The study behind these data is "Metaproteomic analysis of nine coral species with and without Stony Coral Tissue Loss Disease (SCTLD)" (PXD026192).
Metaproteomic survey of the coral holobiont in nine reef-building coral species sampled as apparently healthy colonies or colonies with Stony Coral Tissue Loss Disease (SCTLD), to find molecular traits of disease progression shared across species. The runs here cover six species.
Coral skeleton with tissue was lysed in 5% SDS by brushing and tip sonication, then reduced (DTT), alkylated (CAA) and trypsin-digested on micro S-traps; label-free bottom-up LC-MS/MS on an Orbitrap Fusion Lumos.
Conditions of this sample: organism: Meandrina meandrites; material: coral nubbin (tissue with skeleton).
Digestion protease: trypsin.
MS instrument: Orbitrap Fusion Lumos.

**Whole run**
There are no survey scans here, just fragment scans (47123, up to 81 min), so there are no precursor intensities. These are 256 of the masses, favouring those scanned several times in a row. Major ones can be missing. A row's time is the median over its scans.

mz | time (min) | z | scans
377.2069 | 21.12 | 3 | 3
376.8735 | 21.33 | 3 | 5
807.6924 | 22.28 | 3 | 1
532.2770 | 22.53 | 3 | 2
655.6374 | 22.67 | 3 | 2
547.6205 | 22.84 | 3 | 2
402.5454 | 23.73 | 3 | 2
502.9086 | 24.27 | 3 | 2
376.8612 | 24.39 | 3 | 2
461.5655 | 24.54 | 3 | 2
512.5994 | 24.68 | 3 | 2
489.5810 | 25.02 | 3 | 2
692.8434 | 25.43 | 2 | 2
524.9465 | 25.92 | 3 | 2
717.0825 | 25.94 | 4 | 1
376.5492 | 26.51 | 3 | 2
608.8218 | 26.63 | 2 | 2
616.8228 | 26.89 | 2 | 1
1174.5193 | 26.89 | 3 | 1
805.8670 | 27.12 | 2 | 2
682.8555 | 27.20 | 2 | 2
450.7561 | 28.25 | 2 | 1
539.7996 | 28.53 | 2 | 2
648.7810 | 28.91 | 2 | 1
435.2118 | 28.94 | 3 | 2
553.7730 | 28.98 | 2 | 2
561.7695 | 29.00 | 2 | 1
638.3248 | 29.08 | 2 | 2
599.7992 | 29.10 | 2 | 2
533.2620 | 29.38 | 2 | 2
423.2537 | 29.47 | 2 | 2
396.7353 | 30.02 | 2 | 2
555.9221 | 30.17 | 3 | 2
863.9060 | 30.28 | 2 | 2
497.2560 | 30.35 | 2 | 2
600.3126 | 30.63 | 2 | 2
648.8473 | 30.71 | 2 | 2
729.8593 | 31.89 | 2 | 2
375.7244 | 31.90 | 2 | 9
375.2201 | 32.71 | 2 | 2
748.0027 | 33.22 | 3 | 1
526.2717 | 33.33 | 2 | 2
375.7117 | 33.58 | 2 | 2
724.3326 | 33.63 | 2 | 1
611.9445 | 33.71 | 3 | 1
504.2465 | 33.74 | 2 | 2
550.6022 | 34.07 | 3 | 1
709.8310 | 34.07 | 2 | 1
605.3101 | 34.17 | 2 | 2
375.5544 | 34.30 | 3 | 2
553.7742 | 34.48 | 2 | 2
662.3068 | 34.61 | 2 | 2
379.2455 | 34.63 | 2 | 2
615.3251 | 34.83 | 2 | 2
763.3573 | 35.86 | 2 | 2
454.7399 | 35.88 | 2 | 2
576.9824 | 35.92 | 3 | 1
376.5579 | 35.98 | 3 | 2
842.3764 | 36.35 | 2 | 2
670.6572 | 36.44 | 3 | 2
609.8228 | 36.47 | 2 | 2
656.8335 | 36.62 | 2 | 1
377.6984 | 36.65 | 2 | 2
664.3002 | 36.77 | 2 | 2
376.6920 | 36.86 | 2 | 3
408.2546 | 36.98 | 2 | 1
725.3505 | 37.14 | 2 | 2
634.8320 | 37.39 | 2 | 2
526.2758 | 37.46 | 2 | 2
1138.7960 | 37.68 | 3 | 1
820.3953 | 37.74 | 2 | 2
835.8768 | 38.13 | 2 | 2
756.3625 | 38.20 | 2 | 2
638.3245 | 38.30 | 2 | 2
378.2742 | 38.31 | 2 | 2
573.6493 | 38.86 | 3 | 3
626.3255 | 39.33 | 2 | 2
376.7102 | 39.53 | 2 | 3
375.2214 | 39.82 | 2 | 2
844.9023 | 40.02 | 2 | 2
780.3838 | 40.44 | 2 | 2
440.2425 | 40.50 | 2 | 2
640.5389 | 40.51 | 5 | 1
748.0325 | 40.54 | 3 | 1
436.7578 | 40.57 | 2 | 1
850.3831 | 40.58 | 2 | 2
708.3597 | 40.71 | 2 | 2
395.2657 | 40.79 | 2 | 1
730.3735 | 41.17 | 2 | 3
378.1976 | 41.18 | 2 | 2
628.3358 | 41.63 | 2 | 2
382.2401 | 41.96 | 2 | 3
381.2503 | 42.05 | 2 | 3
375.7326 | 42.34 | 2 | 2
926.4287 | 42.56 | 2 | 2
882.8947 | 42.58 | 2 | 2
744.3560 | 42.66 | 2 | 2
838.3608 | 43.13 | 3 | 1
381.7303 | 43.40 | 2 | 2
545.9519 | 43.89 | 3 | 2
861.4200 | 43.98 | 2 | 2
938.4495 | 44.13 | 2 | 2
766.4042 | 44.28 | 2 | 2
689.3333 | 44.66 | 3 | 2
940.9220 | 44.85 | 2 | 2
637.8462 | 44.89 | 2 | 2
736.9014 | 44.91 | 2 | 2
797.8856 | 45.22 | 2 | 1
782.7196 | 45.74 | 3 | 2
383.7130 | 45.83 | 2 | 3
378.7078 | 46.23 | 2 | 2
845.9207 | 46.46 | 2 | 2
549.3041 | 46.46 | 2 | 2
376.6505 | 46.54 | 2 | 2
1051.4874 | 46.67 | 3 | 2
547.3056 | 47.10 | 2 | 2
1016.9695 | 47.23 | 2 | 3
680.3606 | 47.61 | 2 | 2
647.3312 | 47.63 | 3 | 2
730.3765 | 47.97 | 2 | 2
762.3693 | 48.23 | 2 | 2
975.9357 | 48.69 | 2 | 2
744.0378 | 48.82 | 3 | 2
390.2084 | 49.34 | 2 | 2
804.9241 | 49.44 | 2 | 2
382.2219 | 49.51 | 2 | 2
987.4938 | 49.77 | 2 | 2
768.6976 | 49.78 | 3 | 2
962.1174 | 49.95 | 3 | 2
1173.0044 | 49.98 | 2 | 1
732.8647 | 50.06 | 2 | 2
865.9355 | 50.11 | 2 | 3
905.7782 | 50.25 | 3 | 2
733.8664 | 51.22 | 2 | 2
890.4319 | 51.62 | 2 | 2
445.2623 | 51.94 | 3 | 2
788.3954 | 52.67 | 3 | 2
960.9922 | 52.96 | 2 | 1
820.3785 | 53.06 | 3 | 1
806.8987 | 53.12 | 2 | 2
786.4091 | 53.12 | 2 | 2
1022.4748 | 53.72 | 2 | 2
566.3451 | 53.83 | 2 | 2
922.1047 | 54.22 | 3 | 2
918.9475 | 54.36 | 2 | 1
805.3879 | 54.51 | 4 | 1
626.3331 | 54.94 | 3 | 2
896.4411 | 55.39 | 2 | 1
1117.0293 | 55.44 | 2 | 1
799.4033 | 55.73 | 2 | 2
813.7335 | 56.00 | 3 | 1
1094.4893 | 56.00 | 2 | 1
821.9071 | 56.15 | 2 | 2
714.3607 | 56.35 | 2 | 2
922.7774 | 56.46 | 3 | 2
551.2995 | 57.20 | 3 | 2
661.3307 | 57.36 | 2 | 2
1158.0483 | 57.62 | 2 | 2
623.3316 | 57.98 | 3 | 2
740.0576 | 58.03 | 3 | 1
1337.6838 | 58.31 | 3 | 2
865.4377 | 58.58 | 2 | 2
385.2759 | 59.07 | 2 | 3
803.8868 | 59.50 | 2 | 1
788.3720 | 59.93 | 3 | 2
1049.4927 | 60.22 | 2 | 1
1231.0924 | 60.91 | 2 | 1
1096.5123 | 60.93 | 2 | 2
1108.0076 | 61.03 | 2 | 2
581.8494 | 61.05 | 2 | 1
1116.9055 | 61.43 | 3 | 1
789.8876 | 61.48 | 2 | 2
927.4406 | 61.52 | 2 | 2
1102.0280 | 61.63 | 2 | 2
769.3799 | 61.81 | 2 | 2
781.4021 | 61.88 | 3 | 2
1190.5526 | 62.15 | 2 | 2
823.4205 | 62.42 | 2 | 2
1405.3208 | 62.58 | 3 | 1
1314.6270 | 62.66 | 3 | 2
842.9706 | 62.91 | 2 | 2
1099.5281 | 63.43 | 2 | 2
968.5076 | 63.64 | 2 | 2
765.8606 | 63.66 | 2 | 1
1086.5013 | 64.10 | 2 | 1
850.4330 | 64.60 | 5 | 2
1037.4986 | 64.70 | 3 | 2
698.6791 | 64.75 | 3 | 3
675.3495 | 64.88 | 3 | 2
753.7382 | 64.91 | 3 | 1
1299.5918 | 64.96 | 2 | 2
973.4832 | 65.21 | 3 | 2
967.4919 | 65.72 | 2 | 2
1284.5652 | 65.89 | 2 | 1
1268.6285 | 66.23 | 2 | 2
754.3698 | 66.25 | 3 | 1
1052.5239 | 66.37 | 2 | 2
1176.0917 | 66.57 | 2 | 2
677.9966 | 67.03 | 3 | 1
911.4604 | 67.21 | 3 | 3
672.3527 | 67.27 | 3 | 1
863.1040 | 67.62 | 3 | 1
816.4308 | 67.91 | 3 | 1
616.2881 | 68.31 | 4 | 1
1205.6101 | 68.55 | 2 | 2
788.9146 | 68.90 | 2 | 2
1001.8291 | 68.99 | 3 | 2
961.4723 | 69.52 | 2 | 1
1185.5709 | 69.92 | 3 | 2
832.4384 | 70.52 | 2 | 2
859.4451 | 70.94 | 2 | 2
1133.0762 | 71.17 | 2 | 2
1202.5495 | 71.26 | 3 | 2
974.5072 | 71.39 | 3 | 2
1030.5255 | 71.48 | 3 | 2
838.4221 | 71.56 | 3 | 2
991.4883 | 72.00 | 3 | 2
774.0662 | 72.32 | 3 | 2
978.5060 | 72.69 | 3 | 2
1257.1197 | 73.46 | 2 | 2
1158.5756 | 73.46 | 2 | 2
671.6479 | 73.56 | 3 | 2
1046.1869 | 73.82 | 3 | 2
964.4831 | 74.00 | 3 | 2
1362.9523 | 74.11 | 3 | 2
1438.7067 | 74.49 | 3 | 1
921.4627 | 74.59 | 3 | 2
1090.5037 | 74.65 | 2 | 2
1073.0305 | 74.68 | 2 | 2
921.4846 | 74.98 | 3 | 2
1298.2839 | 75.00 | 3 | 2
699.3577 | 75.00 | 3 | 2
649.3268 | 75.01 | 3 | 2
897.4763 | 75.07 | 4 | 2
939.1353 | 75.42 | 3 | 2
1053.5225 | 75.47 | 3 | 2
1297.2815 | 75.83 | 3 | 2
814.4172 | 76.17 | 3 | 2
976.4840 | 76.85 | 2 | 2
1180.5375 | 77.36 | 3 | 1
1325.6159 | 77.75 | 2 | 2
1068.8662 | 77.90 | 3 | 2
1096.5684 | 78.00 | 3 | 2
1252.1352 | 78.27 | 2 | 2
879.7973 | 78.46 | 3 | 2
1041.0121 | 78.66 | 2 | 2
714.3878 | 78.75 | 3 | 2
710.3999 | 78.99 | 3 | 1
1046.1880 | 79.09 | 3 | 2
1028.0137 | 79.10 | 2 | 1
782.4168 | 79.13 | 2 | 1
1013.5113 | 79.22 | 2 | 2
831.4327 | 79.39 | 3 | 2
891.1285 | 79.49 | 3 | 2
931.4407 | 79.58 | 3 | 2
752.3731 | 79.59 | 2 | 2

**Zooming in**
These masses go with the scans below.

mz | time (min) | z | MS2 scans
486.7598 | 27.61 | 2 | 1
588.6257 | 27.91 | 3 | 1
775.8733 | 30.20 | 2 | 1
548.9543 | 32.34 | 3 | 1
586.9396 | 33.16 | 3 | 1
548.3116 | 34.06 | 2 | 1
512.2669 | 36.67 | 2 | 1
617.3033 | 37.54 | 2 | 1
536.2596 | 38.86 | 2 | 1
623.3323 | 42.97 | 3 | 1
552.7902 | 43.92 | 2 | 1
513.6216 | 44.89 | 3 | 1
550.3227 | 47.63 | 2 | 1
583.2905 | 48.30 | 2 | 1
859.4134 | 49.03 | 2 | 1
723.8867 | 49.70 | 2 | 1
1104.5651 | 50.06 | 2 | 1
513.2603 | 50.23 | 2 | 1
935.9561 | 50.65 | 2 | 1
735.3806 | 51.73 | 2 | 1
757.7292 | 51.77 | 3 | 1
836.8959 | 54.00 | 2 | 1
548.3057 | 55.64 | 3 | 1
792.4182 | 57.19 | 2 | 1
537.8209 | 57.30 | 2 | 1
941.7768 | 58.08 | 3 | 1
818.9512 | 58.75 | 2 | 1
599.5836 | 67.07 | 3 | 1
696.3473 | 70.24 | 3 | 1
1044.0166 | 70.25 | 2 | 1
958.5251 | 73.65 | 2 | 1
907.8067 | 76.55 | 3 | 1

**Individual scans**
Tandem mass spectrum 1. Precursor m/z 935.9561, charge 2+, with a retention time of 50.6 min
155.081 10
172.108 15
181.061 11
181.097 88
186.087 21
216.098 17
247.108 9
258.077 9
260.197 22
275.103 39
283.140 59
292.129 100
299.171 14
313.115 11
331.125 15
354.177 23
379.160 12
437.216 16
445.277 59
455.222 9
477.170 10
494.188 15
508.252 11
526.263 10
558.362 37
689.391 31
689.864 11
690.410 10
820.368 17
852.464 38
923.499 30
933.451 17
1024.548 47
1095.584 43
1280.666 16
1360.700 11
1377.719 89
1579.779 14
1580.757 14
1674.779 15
Plausible peptides:
1. YQSDPGQATAYMIGQLK	very high
Annotation:
260.197,y2
445.277,y4
558.362,y5
852.464,y7
923.499,y8
1024.548,y9
1095.584,y10
1280.666,y12
1377.719,y13
1579.779,y15
292.129,b2
379.160,b3
494.188,b4
1360.700,y13-NH3
275.103,b2-NH3
155.081,internal-PG
186.087,internal-GQ
216.098,internal-QS
283.140,internal-PGQ
299.171,internal-IGQ
313.115,internal-QSD-H2O
331.125,internal-QSD
354.177,internal-PGQA
455.222,internal-PGQAT
526.263,internal-PGQATA

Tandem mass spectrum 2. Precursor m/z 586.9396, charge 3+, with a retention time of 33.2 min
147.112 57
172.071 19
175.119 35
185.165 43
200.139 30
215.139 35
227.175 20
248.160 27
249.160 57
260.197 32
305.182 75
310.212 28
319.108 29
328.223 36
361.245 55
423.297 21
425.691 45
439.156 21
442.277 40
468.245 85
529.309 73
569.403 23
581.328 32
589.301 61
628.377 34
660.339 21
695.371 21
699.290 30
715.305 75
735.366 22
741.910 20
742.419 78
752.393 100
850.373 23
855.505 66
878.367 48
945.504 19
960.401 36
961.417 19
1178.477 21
Plausible peptides:
1. YLEHGDYEGNLYGTK	very high
Annotation:
147.112,y1
248.160,y2
305.182,y3
468.245,y4
581.328,y5
695.371,y6
752.393,y7
715.305,b6
878.367,b7
1178.477,b10
735.366,y7-NH3
249.160,a2
850.373,a7
439.156,internal-EHGD

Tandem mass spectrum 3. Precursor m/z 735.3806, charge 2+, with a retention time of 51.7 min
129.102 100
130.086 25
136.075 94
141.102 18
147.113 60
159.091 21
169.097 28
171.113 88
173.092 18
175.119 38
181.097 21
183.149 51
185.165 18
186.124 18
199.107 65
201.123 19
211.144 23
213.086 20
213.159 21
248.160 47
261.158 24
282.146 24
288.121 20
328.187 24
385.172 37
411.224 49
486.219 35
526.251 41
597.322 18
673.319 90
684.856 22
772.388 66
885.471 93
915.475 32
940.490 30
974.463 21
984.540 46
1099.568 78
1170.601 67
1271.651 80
Plausible peptides:
1. TPTADVLVFDYTK	very high
Annotation:
147.113,y1
248.160,y2
411.224,y3
526.251,y4
673.319,y5
772.388,y6
885.471,y7
984.540,y8
1099.568,y9
1170.601,y10
1271.651,y11
684.856,y12^2+
199.107,b2
486.219,b5
129.102,y1-H2O
130.086,y1-NH3
181.097,b2-H2O
282.146,b3-H2O
171.113,a2
173.092,internal-TA
185.165,internal-VL-CO
213.159,internal-VL
288.121,internal-TAD
328.187,internal-DVL
385.172,internal-PTAD
597.322,internal-PTADVL
136.075,Y immonium

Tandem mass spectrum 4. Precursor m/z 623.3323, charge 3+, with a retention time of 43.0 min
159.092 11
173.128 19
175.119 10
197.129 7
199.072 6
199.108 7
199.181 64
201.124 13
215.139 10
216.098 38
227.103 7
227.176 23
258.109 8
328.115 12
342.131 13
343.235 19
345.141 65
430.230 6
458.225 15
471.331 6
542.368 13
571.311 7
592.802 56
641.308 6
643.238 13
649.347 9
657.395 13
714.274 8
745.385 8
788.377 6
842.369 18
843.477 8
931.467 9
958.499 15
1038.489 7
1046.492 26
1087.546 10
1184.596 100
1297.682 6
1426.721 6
Plausible peptides:
1. LLSQEIPEDWDAKPVK	very high
Annotation:
343.235,y3
471.331,y4
542.368,y5
657.395,y6
843.477,y7
958.499,y8
1087.546,y9
1184.596,y10
592.802,y10^2+
1297.682,y11
649.347,y11^2+
1426.721,y12
227.176,b2
571.311,b5
199.181,a2
173.128,internal-LS-CO
197.129,internal-PV
199.108,internal-PE-CO
201.124,internal-LS
216.098,internal-SQ
227.103,internal-PE
258.109,internal-QE
342.131,internal-PED
345.141,internal-SQE
458.225,internal-LSQE
643.238,internal-PEDWD
714.274,internal-PEDWDA
159.092,W immonium

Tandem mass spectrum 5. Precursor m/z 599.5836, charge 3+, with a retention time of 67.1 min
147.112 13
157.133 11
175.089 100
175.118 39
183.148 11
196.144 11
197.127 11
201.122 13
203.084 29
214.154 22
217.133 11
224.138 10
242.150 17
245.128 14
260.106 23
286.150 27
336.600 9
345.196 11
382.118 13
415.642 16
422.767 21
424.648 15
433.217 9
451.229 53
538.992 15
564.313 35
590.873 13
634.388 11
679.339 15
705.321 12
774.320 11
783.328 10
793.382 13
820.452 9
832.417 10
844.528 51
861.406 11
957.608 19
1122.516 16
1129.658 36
Plausible peptides: no peptide assigned

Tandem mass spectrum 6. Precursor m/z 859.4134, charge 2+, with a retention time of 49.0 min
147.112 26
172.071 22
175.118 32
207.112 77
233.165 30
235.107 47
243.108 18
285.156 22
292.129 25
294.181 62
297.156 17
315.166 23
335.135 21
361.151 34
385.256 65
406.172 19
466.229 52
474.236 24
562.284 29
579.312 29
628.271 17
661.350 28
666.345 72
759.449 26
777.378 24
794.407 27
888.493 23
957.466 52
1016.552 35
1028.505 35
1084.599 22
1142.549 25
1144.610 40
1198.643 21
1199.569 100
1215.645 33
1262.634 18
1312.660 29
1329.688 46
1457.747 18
Plausible peptides:
1. AYGNLGNAYQSLGDFK	very high
Annotation:
147.112,y1
294.181,y2
466.229,y4
579.312,y5
666.345,y6
794.407,y7
957.466,y8
1028.505,y9
1142.549,y10
1199.569,y11
1312.660,y12
235.107,b2
292.129,b3
406.172,b4
562.284,y5-NH3
777.378,y7-NH3
207.112,a2
172.071,internal-GN
243.108,internal-GNA
285.156,internal-GNL
335.135,internal-YGN

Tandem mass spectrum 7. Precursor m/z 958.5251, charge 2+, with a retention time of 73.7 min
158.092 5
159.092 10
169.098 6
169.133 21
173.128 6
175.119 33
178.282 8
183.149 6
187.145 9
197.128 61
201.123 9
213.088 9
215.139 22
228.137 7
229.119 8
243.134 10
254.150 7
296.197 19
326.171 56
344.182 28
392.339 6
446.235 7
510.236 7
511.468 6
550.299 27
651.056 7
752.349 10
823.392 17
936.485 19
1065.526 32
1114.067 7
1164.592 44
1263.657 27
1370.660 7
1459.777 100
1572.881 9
Plausible peptides:
1. LTELPVVVELASDFLDR	very high
Annotation:
175.119,y1
550.299,y4
752.349,y6
823.392,y7
936.485,y8
1065.526,y9
1164.592,y10
1263.657,y11
1459.777,y13
1572.881,y14
215.139,b2
344.182,b3
158.092,y1-NH3
197.128,b2-H2O
326.171,b3-H2O
187.145,a2
201.123,internal-VE-CO
229.119,internal-VE
243.134,internal-EL
296.197,internal-PVV

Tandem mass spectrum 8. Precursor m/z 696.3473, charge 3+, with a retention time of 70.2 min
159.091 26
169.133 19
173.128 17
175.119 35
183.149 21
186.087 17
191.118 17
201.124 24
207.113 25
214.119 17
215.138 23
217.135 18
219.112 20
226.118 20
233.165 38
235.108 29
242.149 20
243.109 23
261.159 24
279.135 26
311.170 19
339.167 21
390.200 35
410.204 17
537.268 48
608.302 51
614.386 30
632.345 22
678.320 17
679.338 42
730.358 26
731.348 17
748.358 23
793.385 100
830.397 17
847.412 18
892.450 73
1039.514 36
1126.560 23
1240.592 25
Plausible peptides:
1. QNLASSFVNSFVNAAFGADK	very high
Annotation:
390.200,y4
537.268,y5
608.302,y6
679.338,y7
793.385,y8
892.450,y9
1039.514,y10
1126.560,y11
1240.592,y12
243.109,b2
748.358,b7
339.167,b3-NH3
410.204,b4-NH3
730.358,b7-H2O
731.348,b7-NH3
830.397,b8-NH3
186.087,internal-NA
191.118,internal-AF-CO
207.113,internal-SF-CO
214.119,internal-VN
219.112,internal-AF
235.108,internal-SF

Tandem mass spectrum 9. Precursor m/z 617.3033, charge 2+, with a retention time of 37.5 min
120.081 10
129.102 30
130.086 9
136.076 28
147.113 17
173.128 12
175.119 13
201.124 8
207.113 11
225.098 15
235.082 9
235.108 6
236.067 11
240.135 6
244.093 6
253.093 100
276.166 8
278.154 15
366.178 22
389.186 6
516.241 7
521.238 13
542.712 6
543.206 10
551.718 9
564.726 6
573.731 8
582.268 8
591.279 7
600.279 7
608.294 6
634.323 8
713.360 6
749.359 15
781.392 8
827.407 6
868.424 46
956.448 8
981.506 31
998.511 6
Plausible peptides:
1. DHISFINEMK	very high
Annotation:
147.113,y1
278.154,y2
521.238,y4
634.323,y5
781.392,y6
868.424,y7
981.506,y8
253.093,b2
366.178,b3
600.279,b5
713.360,b6
827.407,b7
956.448,b8
129.102,y1-H2O
130.086,y1-NH3
389.186,y3-H2O
235.082,b2-H2O
582.268,b5-H2O
225.098,a2
608.294,p-H2O^2+
173.128,internal-IS-CO
201.124,internal-IS
207.113,internal-SF-CO
235.108,internal-SF
244.093,internal-NE
120.081,F immonium

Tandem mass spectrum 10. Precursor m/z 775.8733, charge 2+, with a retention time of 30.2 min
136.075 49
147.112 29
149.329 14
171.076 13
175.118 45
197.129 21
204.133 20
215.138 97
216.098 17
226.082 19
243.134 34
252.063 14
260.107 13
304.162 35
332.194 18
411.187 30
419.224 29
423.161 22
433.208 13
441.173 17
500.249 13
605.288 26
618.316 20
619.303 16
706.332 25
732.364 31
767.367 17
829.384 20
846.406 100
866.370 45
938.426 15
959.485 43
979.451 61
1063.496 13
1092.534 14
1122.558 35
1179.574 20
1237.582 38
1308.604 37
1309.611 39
Plausible peptides:
1. EIADYINNGKEER	very high
Annotation:
175.118,y1
304.162,y2
433.208,y3
618.316,y5
732.364,y6
846.406,y7
959.485,y8
1122.558,y9
1237.582,y10
619.303,y10^2+
1308.604,y11
243.134,b2
829.384,y7-NH3
411.187,b4-H2O
215.138,a2
767.367,p-NH3^2+
136.075,Y immonium
1309.611,y11 iso1

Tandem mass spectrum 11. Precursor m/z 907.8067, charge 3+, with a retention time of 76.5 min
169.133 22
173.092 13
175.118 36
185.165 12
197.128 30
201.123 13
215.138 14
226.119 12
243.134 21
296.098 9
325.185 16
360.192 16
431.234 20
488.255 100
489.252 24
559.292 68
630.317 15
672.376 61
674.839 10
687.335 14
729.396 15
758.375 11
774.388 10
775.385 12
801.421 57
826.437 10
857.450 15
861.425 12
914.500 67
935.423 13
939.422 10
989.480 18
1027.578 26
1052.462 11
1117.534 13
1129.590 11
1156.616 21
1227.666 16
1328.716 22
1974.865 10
Plausible peptides:
1. GAPVYQAAVMEYLTAEILELAGNAAR	very high
Annotation:
175.118,y1
431.234,y4
559.292,y6
672.376,y7
801.421,y8
914.500,y9
1027.578,y10
1156.616,y11
1227.666,y12
1328.716,y13
226.119,b3
325.185,b4
488.255,b5
687.335,b7
758.375,b8
857.450,b9
1117.534,b11
169.133,internal-PV-CO
173.092,internal-TA
197.128,internal-PV
215.138,internal-LT
243.134,internal-EI
360.192,internal-PVY

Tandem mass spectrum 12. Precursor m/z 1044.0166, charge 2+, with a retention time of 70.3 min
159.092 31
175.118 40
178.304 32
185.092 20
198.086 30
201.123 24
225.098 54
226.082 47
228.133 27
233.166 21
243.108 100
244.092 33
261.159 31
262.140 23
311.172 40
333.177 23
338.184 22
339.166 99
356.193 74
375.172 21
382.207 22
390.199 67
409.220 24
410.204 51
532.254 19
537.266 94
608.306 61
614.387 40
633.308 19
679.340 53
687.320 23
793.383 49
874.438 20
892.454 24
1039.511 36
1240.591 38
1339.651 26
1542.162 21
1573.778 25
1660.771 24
Same neutral mass as scan 8, in a different charge state and at about the same time. Shared peaks include that scan's y4, y5, y6, y7, y8, y9, y10 and y12.
Plausible peptides:
1. QNLASSFVNSFVNAAFGADK	very high
Annotation:
262.140,y2
333.177,y3
390.199,y4
537.266,y5
608.306,y6
679.340,y7
793.383,y8
892.454,y9
1039.511,y10
1240.591,y12
1339.651,y13
1573.778,y15
243.108,b2
356.193,b3
874.438,y9-H2O
225.098,b2-H2O
226.082,b2-NH3
338.184,b3-H2O
339.166,b3-NH3
409.220,b4-H2O
410.204,b4-NH3
228.133,internal-NL
244.092,internal-GAD

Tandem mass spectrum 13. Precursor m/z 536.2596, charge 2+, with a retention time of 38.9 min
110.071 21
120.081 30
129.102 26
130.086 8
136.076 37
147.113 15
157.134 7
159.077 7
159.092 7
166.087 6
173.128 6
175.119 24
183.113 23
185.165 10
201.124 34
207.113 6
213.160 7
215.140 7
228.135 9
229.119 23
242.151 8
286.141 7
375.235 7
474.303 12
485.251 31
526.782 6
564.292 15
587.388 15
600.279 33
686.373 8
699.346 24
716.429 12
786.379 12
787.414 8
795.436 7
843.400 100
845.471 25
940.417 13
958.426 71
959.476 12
Plausible peptides:
1. LDGSVDFYR	very high
Annotation:
175.119,y1
485.251,y3
600.279,y4
699.346,y5
786.379,y6
843.400,y7
958.426,y8
229.119,b2
286.141,b3
940.417,y8-H2O
201.124,a2
120.081,F immonium
136.076,Y immonium

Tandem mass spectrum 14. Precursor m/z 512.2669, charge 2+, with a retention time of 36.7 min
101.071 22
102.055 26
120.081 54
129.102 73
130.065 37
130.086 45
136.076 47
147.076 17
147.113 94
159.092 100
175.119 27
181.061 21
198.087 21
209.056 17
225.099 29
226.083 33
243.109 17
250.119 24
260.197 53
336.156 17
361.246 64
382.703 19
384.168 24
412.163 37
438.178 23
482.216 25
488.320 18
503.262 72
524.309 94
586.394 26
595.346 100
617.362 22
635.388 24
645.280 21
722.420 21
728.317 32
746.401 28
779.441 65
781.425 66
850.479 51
Plausible peptides:
1. QNWAYTLK	very high
Annotation:
147.113,y1
260.197,y2
361.246,y3
524.309,y4
595.346,y5
781.425,y6
243.109,b2
129.102,y1-H2O
130.086,y1-NH3
382.703,y6-NH3^2+
225.099,b2-H2O
226.083,b2-NH3
412.163,b3-NH3
482.216,b4-H2O
645.280,b5-H2O
101.071,a1
503.262,p-H2O^2+
336.156,internal-AYT
136.076,Y immonium
159.092,W immonium

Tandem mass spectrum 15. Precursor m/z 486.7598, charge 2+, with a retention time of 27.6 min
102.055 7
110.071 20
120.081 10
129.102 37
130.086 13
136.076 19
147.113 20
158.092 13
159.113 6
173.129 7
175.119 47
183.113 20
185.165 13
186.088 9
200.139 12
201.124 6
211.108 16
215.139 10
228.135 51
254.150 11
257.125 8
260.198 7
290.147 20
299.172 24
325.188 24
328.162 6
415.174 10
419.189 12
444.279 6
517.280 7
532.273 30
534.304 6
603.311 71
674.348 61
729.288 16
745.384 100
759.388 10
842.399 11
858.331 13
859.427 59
Plausible peptides:
1. INAAAIEDR	very high
Annotation:
175.119,y1
290.147,y2
419.189,y3
532.273,y4
603.311,y5
674.348,y6
745.384,y7
859.427,y8
228.135,b2
299.172,b3
158.092,y1-NH3
842.399,y8-NH3
211.108,b2-NH3
200.139,a2
186.088,internal-NA
257.125,internal-NAA
328.162,internal-NAAA
102.055,E immonium

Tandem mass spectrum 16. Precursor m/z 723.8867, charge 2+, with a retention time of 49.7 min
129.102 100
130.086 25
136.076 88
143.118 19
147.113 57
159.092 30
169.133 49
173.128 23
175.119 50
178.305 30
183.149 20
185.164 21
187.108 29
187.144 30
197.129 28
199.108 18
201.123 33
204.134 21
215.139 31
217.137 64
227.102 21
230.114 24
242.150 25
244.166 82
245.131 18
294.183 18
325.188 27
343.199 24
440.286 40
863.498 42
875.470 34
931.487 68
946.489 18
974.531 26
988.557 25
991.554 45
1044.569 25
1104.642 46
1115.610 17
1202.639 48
Plausible peptides:
1. IMSALGEASFPVPK	very high
Annotation:
147.113,y1
244.166,y2
440.286,y4
931.487,y9
1044.569,y10
1115.610,y11
1202.639,y12
245.131,b2
129.102,y1-H2O
130.086,y1-NH3
217.137,a2
242.150,internal-ALG
294.183,internal-PVP

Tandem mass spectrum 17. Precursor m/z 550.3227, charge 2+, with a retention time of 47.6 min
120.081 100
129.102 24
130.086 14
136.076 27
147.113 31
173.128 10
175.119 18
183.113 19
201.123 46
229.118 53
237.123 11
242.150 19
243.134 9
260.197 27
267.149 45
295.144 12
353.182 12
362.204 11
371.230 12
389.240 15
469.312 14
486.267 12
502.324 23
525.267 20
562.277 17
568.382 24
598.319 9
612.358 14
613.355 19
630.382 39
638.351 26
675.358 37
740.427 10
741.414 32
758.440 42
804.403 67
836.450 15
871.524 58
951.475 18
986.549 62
Plausible peptides:
1. LDIQQLELK	very high
Annotation:
147.113,y1
260.197,y2
389.240,y3
502.324,y4
630.382,y5
758.440,y6
871.524,y7
986.549,y8
229.118,b2
598.319,b5
129.102,y1-H2O
130.086,y1-NH3
371.230,y3-H2O
613.355,y5-NH3
740.427,y6-H2O
741.414,y6-NH3
201.123,a2
242.150,internal-IQ
243.134,internal-LE

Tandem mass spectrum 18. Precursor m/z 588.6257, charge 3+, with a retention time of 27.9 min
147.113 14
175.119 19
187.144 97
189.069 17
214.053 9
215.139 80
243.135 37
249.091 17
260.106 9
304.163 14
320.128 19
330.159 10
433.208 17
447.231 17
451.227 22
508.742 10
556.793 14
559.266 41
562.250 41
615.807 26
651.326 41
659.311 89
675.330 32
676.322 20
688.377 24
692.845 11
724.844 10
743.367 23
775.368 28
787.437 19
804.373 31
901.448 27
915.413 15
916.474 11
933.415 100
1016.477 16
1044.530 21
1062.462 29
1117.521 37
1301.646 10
Plausible peptides:
1. TLTM(ox)AITDGGKPDNTGR	very high
Annotation:
175.119,y1
447.231,y4
659.311,y6
330.159,y6^2+
901.448,y9
451.227,y9^2+
1016.477,y10
508.742,y10^2+
1117.521,y11
559.266,y11^2+
615.807,y12^2+
1301.646,y13
651.326,y13^2+
724.844,y14^2+
775.368,y15^2+
215.139,b2
692.845,y14-CH4SO^2+
743.367,y15-CH4SO^2+
187.144,a2
249.091,internal-TM(ox)
320.128,internal-TM(ox)A

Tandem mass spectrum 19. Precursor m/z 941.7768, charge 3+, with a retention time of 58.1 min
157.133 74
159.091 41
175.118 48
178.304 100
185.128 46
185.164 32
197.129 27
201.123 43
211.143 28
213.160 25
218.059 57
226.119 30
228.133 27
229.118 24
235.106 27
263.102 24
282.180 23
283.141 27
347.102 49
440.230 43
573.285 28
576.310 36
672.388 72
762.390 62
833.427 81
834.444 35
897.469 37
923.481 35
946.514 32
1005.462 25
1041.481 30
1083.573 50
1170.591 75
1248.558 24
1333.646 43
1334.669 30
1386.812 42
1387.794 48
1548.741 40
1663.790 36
Plausible peptides: unidentified

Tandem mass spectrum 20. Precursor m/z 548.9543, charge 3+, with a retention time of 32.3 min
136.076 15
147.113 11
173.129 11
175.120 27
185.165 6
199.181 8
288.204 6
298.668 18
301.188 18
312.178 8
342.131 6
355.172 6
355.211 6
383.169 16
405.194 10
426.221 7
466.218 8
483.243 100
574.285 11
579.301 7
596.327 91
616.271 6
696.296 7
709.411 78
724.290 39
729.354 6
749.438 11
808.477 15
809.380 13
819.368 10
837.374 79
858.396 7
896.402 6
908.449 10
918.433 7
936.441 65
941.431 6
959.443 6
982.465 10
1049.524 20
Plausible peptides:
1. GSTHPDELVLLGNHR	very high
Annotation:
175.120,y1
312.178,y2
426.221,y3
483.243,y4
596.327,y5
298.668,y5^2+
709.411,y6
355.211,y6^2+
808.477,y7
383.169,b4
724.290,b7
837.374,b8
936.441,b9
1049.524,b10
466.218,y4-NH3
579.301,y5-NH3
819.368,b8-H2O
918.433,b9-H2O
355.172,a4
696.296,a7
809.380,a8
908.449,a9
342.131,internal-PDE

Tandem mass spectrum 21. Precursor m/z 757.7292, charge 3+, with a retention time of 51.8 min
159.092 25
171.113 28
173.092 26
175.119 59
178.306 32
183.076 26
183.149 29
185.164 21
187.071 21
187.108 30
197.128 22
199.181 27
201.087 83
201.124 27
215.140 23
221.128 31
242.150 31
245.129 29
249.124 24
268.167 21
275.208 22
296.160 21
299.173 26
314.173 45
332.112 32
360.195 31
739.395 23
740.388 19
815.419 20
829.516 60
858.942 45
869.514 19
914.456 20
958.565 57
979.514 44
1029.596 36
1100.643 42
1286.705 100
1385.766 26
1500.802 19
Plausible peptides:
1. EAIIQSEDVGEAAEGAEALIKK	very high
Annotation:
275.208,y2
829.516,y8
958.565,y9
1029.596,y10
1100.643,y11
1286.705,y13
1385.766,y14
1500.802,y15
815.419,y16^2+
858.942,y17^2+
979.514,y19^2+
201.087,b2
314.173,b3
914.456,y18-NH3^2+
183.076,b2-H2O
296.160,b3-H2O
173.092,a2
187.071,internal-GE
242.150,internal-IQ
332.112,internal-SED

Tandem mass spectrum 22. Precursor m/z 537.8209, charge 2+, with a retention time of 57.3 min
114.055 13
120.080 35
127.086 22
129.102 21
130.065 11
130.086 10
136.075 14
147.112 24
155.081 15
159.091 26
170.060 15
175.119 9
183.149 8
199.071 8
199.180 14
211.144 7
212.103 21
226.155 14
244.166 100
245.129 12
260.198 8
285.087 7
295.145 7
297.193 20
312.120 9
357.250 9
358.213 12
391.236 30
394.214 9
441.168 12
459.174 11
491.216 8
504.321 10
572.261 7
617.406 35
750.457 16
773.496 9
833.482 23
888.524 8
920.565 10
Plausible peptides:
1. GPGLFFVLPK	very high
Annotation:
147.112,y1
244.166,y2
357.250,y3
750.457,y6
920.565,y8
155.081,b2
212.103,b3
129.102,y1-H2O
130.086,y1-NH3
226.155,y2-H2O
127.086,a2
394.214,internal-FFV
120.080,F immonium

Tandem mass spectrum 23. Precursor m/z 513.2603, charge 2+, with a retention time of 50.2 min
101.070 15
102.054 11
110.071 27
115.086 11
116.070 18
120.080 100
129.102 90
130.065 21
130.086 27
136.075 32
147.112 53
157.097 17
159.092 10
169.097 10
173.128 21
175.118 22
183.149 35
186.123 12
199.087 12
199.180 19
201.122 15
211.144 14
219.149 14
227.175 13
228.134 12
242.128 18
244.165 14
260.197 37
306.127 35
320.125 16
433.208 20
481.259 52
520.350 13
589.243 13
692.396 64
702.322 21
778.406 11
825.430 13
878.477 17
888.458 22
Plausible peptides:
1. M(ox)WGDFIIK	very high
Annotation:
147.112,y1
260.197,y2
520.350,y4
692.396,y6
878.477,y7
129.102,y1-H2O
130.086,y1-NH3
589.243,b5-CH4SO
702.322,b6-CH4SO
306.127,a2
481.259,p-CH4SO^2+
320.125,internal-GDF
433.208,internal-GDFI
120.080,F immonium
159.092,W immonium

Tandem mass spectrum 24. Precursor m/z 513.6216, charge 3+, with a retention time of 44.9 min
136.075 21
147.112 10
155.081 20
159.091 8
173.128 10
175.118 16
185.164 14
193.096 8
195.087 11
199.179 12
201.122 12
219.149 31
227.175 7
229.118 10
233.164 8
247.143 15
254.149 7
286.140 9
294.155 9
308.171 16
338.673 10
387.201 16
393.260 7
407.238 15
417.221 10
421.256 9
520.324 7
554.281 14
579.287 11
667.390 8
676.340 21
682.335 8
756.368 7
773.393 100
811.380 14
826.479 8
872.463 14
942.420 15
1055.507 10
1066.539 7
Plausible peptides:
1. VFIIGHVPPGAFER	very high
Annotation:
175.118,y1
579.287,y5
676.340,y6
338.673,y6^2+
773.393,y7
387.201,y7^2+
872.463,y8
1066.539,y10
247.143,b2
667.390,b6
756.368,y7-NH3
219.149,a2
155.081,internal-PG
195.087,internal-GH
199.179,internal-II-CO
227.175,internal-II
294.155,internal-GHV
308.171,internal-IGH
407.238,internal-IGHV
421.256,internal-IIGH

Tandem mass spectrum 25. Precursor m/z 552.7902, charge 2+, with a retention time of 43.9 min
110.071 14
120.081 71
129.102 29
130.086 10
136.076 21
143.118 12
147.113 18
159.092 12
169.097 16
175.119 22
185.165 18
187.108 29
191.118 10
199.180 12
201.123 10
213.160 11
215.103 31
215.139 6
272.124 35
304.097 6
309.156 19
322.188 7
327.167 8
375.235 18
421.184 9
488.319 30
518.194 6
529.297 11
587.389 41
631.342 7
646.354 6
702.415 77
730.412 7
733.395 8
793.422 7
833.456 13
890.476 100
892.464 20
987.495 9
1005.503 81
Plausible peptides:
1. VDGMDVLTVR	very high
Annotation:
175.119,y1
375.235,y3
488.319,y4
587.389,y5
702.415,y6
833.456,y7
890.476,y8
1005.503,y9
215.103,b2
272.124,b3
518.194,b5
987.495,y9-H2O
187.108,a2
185.165,internal-VL-CO
201.123,internal-TV
213.160,internal-VL
215.139,internal-LT
304.097,internal-DGM

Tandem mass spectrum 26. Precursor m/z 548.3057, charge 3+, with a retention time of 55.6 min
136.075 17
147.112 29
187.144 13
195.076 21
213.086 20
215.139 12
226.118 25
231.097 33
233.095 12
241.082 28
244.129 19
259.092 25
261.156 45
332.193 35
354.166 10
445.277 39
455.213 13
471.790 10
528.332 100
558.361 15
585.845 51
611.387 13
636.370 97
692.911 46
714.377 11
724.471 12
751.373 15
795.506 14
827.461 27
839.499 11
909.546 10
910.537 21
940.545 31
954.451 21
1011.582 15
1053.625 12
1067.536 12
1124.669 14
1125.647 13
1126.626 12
Plausible peptides:
1. EELTDVRD(me)LILANK	low
2. EELTDVR(me)DLILANK	very low
3. EELTD(me)VRDLILANK	very low
Too few site-determining ions to place the modification firmly.
Annotation, assuming the first:
147.112,y1
261.156,y2
332.193,y3
445.277,y4
558.361,y5
528.332,y9^2+
585.845,y10^2+
636.370,y11^2+
692.911,y12^2+
259.092,b2
244.129,y2-NH3
241.082,b2-H2O
354.166,b3-H2O
455.213,b4-H2O
954.451,b8-H2O
1067.536,b9-H2O
231.097,a2
187.144,internal-LT-CO
215.139,internal-LT

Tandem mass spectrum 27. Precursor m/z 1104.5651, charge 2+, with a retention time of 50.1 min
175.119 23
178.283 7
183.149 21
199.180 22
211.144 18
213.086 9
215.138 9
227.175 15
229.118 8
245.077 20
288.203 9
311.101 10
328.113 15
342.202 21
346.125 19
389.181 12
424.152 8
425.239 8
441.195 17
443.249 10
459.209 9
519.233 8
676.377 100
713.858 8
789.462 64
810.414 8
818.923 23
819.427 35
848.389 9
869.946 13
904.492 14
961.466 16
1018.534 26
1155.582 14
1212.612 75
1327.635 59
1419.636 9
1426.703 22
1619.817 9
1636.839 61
Plausible peptides:
1. ILDETPLVDGHNDIPYQIR	high
2. ILDTEPLVDGHNDIPYQIR	very low
The peaks leave doubt about the order of one residue pair.
Annotation, assuming the first:
175.119,y1
288.203,y2
676.377,y5
789.462,y6
904.492,y7
1018.534,y8
1155.582,y9
1212.612,y10
1327.635,y11
1426.703,y12
713.858,y12^2+
1636.839,y14
818.923,y14^2+
227.175,b2
342.202,b3
1619.817,y14-NH3
810.414,y14-NH3^2+
199.180,a2
183.149,internal-PL-CO
211.144,internal-PL
229.118,internal-LD
245.077,internal-DE
328.113,internal-DET-H2O
346.125,internal-DET
389.181,internal-PYQ
425.239,internal-PLVD
459.209,internal-LDET
819.427,y14^2+ iso1

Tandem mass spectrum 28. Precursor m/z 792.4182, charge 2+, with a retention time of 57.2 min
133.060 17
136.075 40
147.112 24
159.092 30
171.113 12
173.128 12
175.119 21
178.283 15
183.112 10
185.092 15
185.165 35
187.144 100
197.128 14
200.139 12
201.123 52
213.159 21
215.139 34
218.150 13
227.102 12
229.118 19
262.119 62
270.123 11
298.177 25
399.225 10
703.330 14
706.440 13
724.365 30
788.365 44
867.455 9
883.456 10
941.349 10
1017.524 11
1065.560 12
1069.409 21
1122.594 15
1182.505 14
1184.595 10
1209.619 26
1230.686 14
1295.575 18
Plausible peptides:
1. FNISGPFNTQFLAK	high
Annotation:
147.112,y1
218.150,y2
1065.560,y9
1122.594,y10
1209.619,y11
262.119,b2
200.139,y2-H2O
201.123,y2-NH3

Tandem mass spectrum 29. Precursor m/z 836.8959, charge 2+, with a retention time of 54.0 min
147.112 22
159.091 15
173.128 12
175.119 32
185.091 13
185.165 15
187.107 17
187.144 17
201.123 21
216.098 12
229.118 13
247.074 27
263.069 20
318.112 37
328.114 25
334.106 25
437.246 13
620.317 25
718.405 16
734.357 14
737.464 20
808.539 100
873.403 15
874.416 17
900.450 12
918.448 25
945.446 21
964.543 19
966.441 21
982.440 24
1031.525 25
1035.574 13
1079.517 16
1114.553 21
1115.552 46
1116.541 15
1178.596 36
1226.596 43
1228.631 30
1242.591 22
Plausible peptides:
1. DM(ox)AIFITMNPGYAGR	moderate
2. DMAIFITM(ox)NPGYAGR	very low
Too few site-determining ions to place the modification firmly.
Annotation, assuming the first:
175.119,y1
620.317,y6
734.357,y7
966.441,y9
1226.596,y11
263.069,b2
334.106,b3

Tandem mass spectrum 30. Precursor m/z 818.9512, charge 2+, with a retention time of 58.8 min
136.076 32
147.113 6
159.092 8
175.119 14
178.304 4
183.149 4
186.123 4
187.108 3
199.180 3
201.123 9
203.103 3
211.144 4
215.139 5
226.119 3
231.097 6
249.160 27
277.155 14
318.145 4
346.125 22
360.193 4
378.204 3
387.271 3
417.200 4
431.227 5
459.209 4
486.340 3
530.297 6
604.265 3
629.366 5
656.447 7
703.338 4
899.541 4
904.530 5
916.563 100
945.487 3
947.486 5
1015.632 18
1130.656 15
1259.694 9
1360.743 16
Plausible peptides:
1. YLTEDVPYGLVVIR	very high
Annotation:
175.119,y1
387.271,y3
486.340,y4
656.447,y6
916.563,y8
1015.632,y9
1130.656,y10
1259.694,y11
1360.743,y12
277.155,b2
378.204,b3
899.541,y8-NH3
360.193,b3-H2O
604.265,b5-H2O
703.338,b6-H2O
249.160,a2
203.103,internal-TE-CO
215.139,internal-LT
231.097,internal-TE
318.145,internal-PYG
346.125,internal-TED
431.227,internal-PYGL
459.209,internal-LTED
530.297,internal-PYGLV
629.366,internal-PYGLVV
136.076,Y immonium

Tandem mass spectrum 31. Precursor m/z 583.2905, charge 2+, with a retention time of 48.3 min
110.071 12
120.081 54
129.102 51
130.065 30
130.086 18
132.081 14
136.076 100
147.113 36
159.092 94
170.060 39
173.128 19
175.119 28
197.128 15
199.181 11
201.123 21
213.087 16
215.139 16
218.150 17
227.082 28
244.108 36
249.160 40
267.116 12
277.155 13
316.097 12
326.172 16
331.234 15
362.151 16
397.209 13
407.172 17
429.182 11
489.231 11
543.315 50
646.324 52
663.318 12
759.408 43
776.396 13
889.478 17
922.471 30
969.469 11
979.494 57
Plausible peptides:
1. WGYICPDIAK	very high
Annotation:
147.113,y1
218.150,y2
331.234,y3
543.315,y5
646.324,y6
759.408,y7
922.471,y8
979.494,y9
244.108,b2
407.172,b3
129.102,y1-H2O
130.086,y1-NH3
201.123,y2-NH3
213.087,internal-PD
249.160,internal-YI-CO
277.155,internal-YI
316.097,internal-CPD
326.172,internal-PDI
397.209,internal-PDIA
429.182,internal-ICPD
136.076,Y immonium
159.092,W immonium

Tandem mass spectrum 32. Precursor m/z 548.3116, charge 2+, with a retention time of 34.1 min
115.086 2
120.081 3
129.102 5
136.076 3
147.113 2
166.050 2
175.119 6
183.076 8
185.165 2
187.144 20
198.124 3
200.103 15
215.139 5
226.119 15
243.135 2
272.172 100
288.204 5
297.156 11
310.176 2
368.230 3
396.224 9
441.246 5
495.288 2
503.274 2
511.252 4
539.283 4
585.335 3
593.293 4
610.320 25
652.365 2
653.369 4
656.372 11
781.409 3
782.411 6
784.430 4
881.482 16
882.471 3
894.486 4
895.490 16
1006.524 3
Plausible peptides:
1. TLPQAVVDPR	very high
Annotation:
175.119,y1
272.172,y2
585.335,y5
656.372,y6
784.430,y7
881.482,y8
441.246,y8^2+
215.139,b2
187.144,a2
198.124,internal-PQ-CO
200.103,internal-QA
226.119,internal-PQ
297.156,internal-PQA
396.224,internal-PQAV
610.320,internal-PQAVVD

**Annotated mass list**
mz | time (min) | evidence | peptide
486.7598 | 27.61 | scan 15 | INAAAIEDR
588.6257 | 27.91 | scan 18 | TLTM(ox)AITDGGKPDNTGR
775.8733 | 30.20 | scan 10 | EIADYINNGKEER
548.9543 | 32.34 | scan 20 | GSTHPDELVLLGNHR
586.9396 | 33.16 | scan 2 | YLEHGDYEGNLYGTK
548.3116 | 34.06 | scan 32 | TLPQAVVDPR
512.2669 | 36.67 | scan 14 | QNWAYTLK
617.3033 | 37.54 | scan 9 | DHISFINEMK
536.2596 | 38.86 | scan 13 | LDGSVDFYR
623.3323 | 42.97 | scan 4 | LLSQEIPEDWDAKPVK
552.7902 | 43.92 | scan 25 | VDGMDVLTVR
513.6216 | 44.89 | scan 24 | VFIIGHVPPGAFER
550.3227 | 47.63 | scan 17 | LDIQQLELK
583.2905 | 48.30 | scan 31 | WGYICPDIAK
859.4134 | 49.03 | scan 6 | AYGNLGNAYQSLGDFK
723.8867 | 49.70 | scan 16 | IMSALGEASFPVPK
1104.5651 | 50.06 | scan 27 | ILDETPLVDGHNDIPYQIR
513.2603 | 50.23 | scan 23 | M(ox)WGDFIIK
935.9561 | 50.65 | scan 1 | YQSDPGQATAYMIGQLK
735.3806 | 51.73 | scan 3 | TPTADVLVFDYTK
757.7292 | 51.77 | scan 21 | EAIIQSEDVGEAAEGAEALIKK
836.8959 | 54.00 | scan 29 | DM(ox)AIFITMNPGYAGR (site uncertain)
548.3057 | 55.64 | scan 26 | EELTDVRD(me)LILANK (site uncertain)
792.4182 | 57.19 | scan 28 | FNISGPFNTQFLAK
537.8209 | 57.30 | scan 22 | GPGLFFVLPK
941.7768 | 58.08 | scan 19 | unlabelled
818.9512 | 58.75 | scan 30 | YLTEDVPYGLVVIR
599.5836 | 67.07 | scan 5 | unlabelled
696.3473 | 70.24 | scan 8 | QNLASSFVNSFVNAAFGADK
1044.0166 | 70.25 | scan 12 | QNLASSFVNSFVNAAFGADK
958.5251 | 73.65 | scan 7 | LTELPVVVELASDFLDR
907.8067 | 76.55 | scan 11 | GAPVYQAAVMEYLTAEILELAGNAAR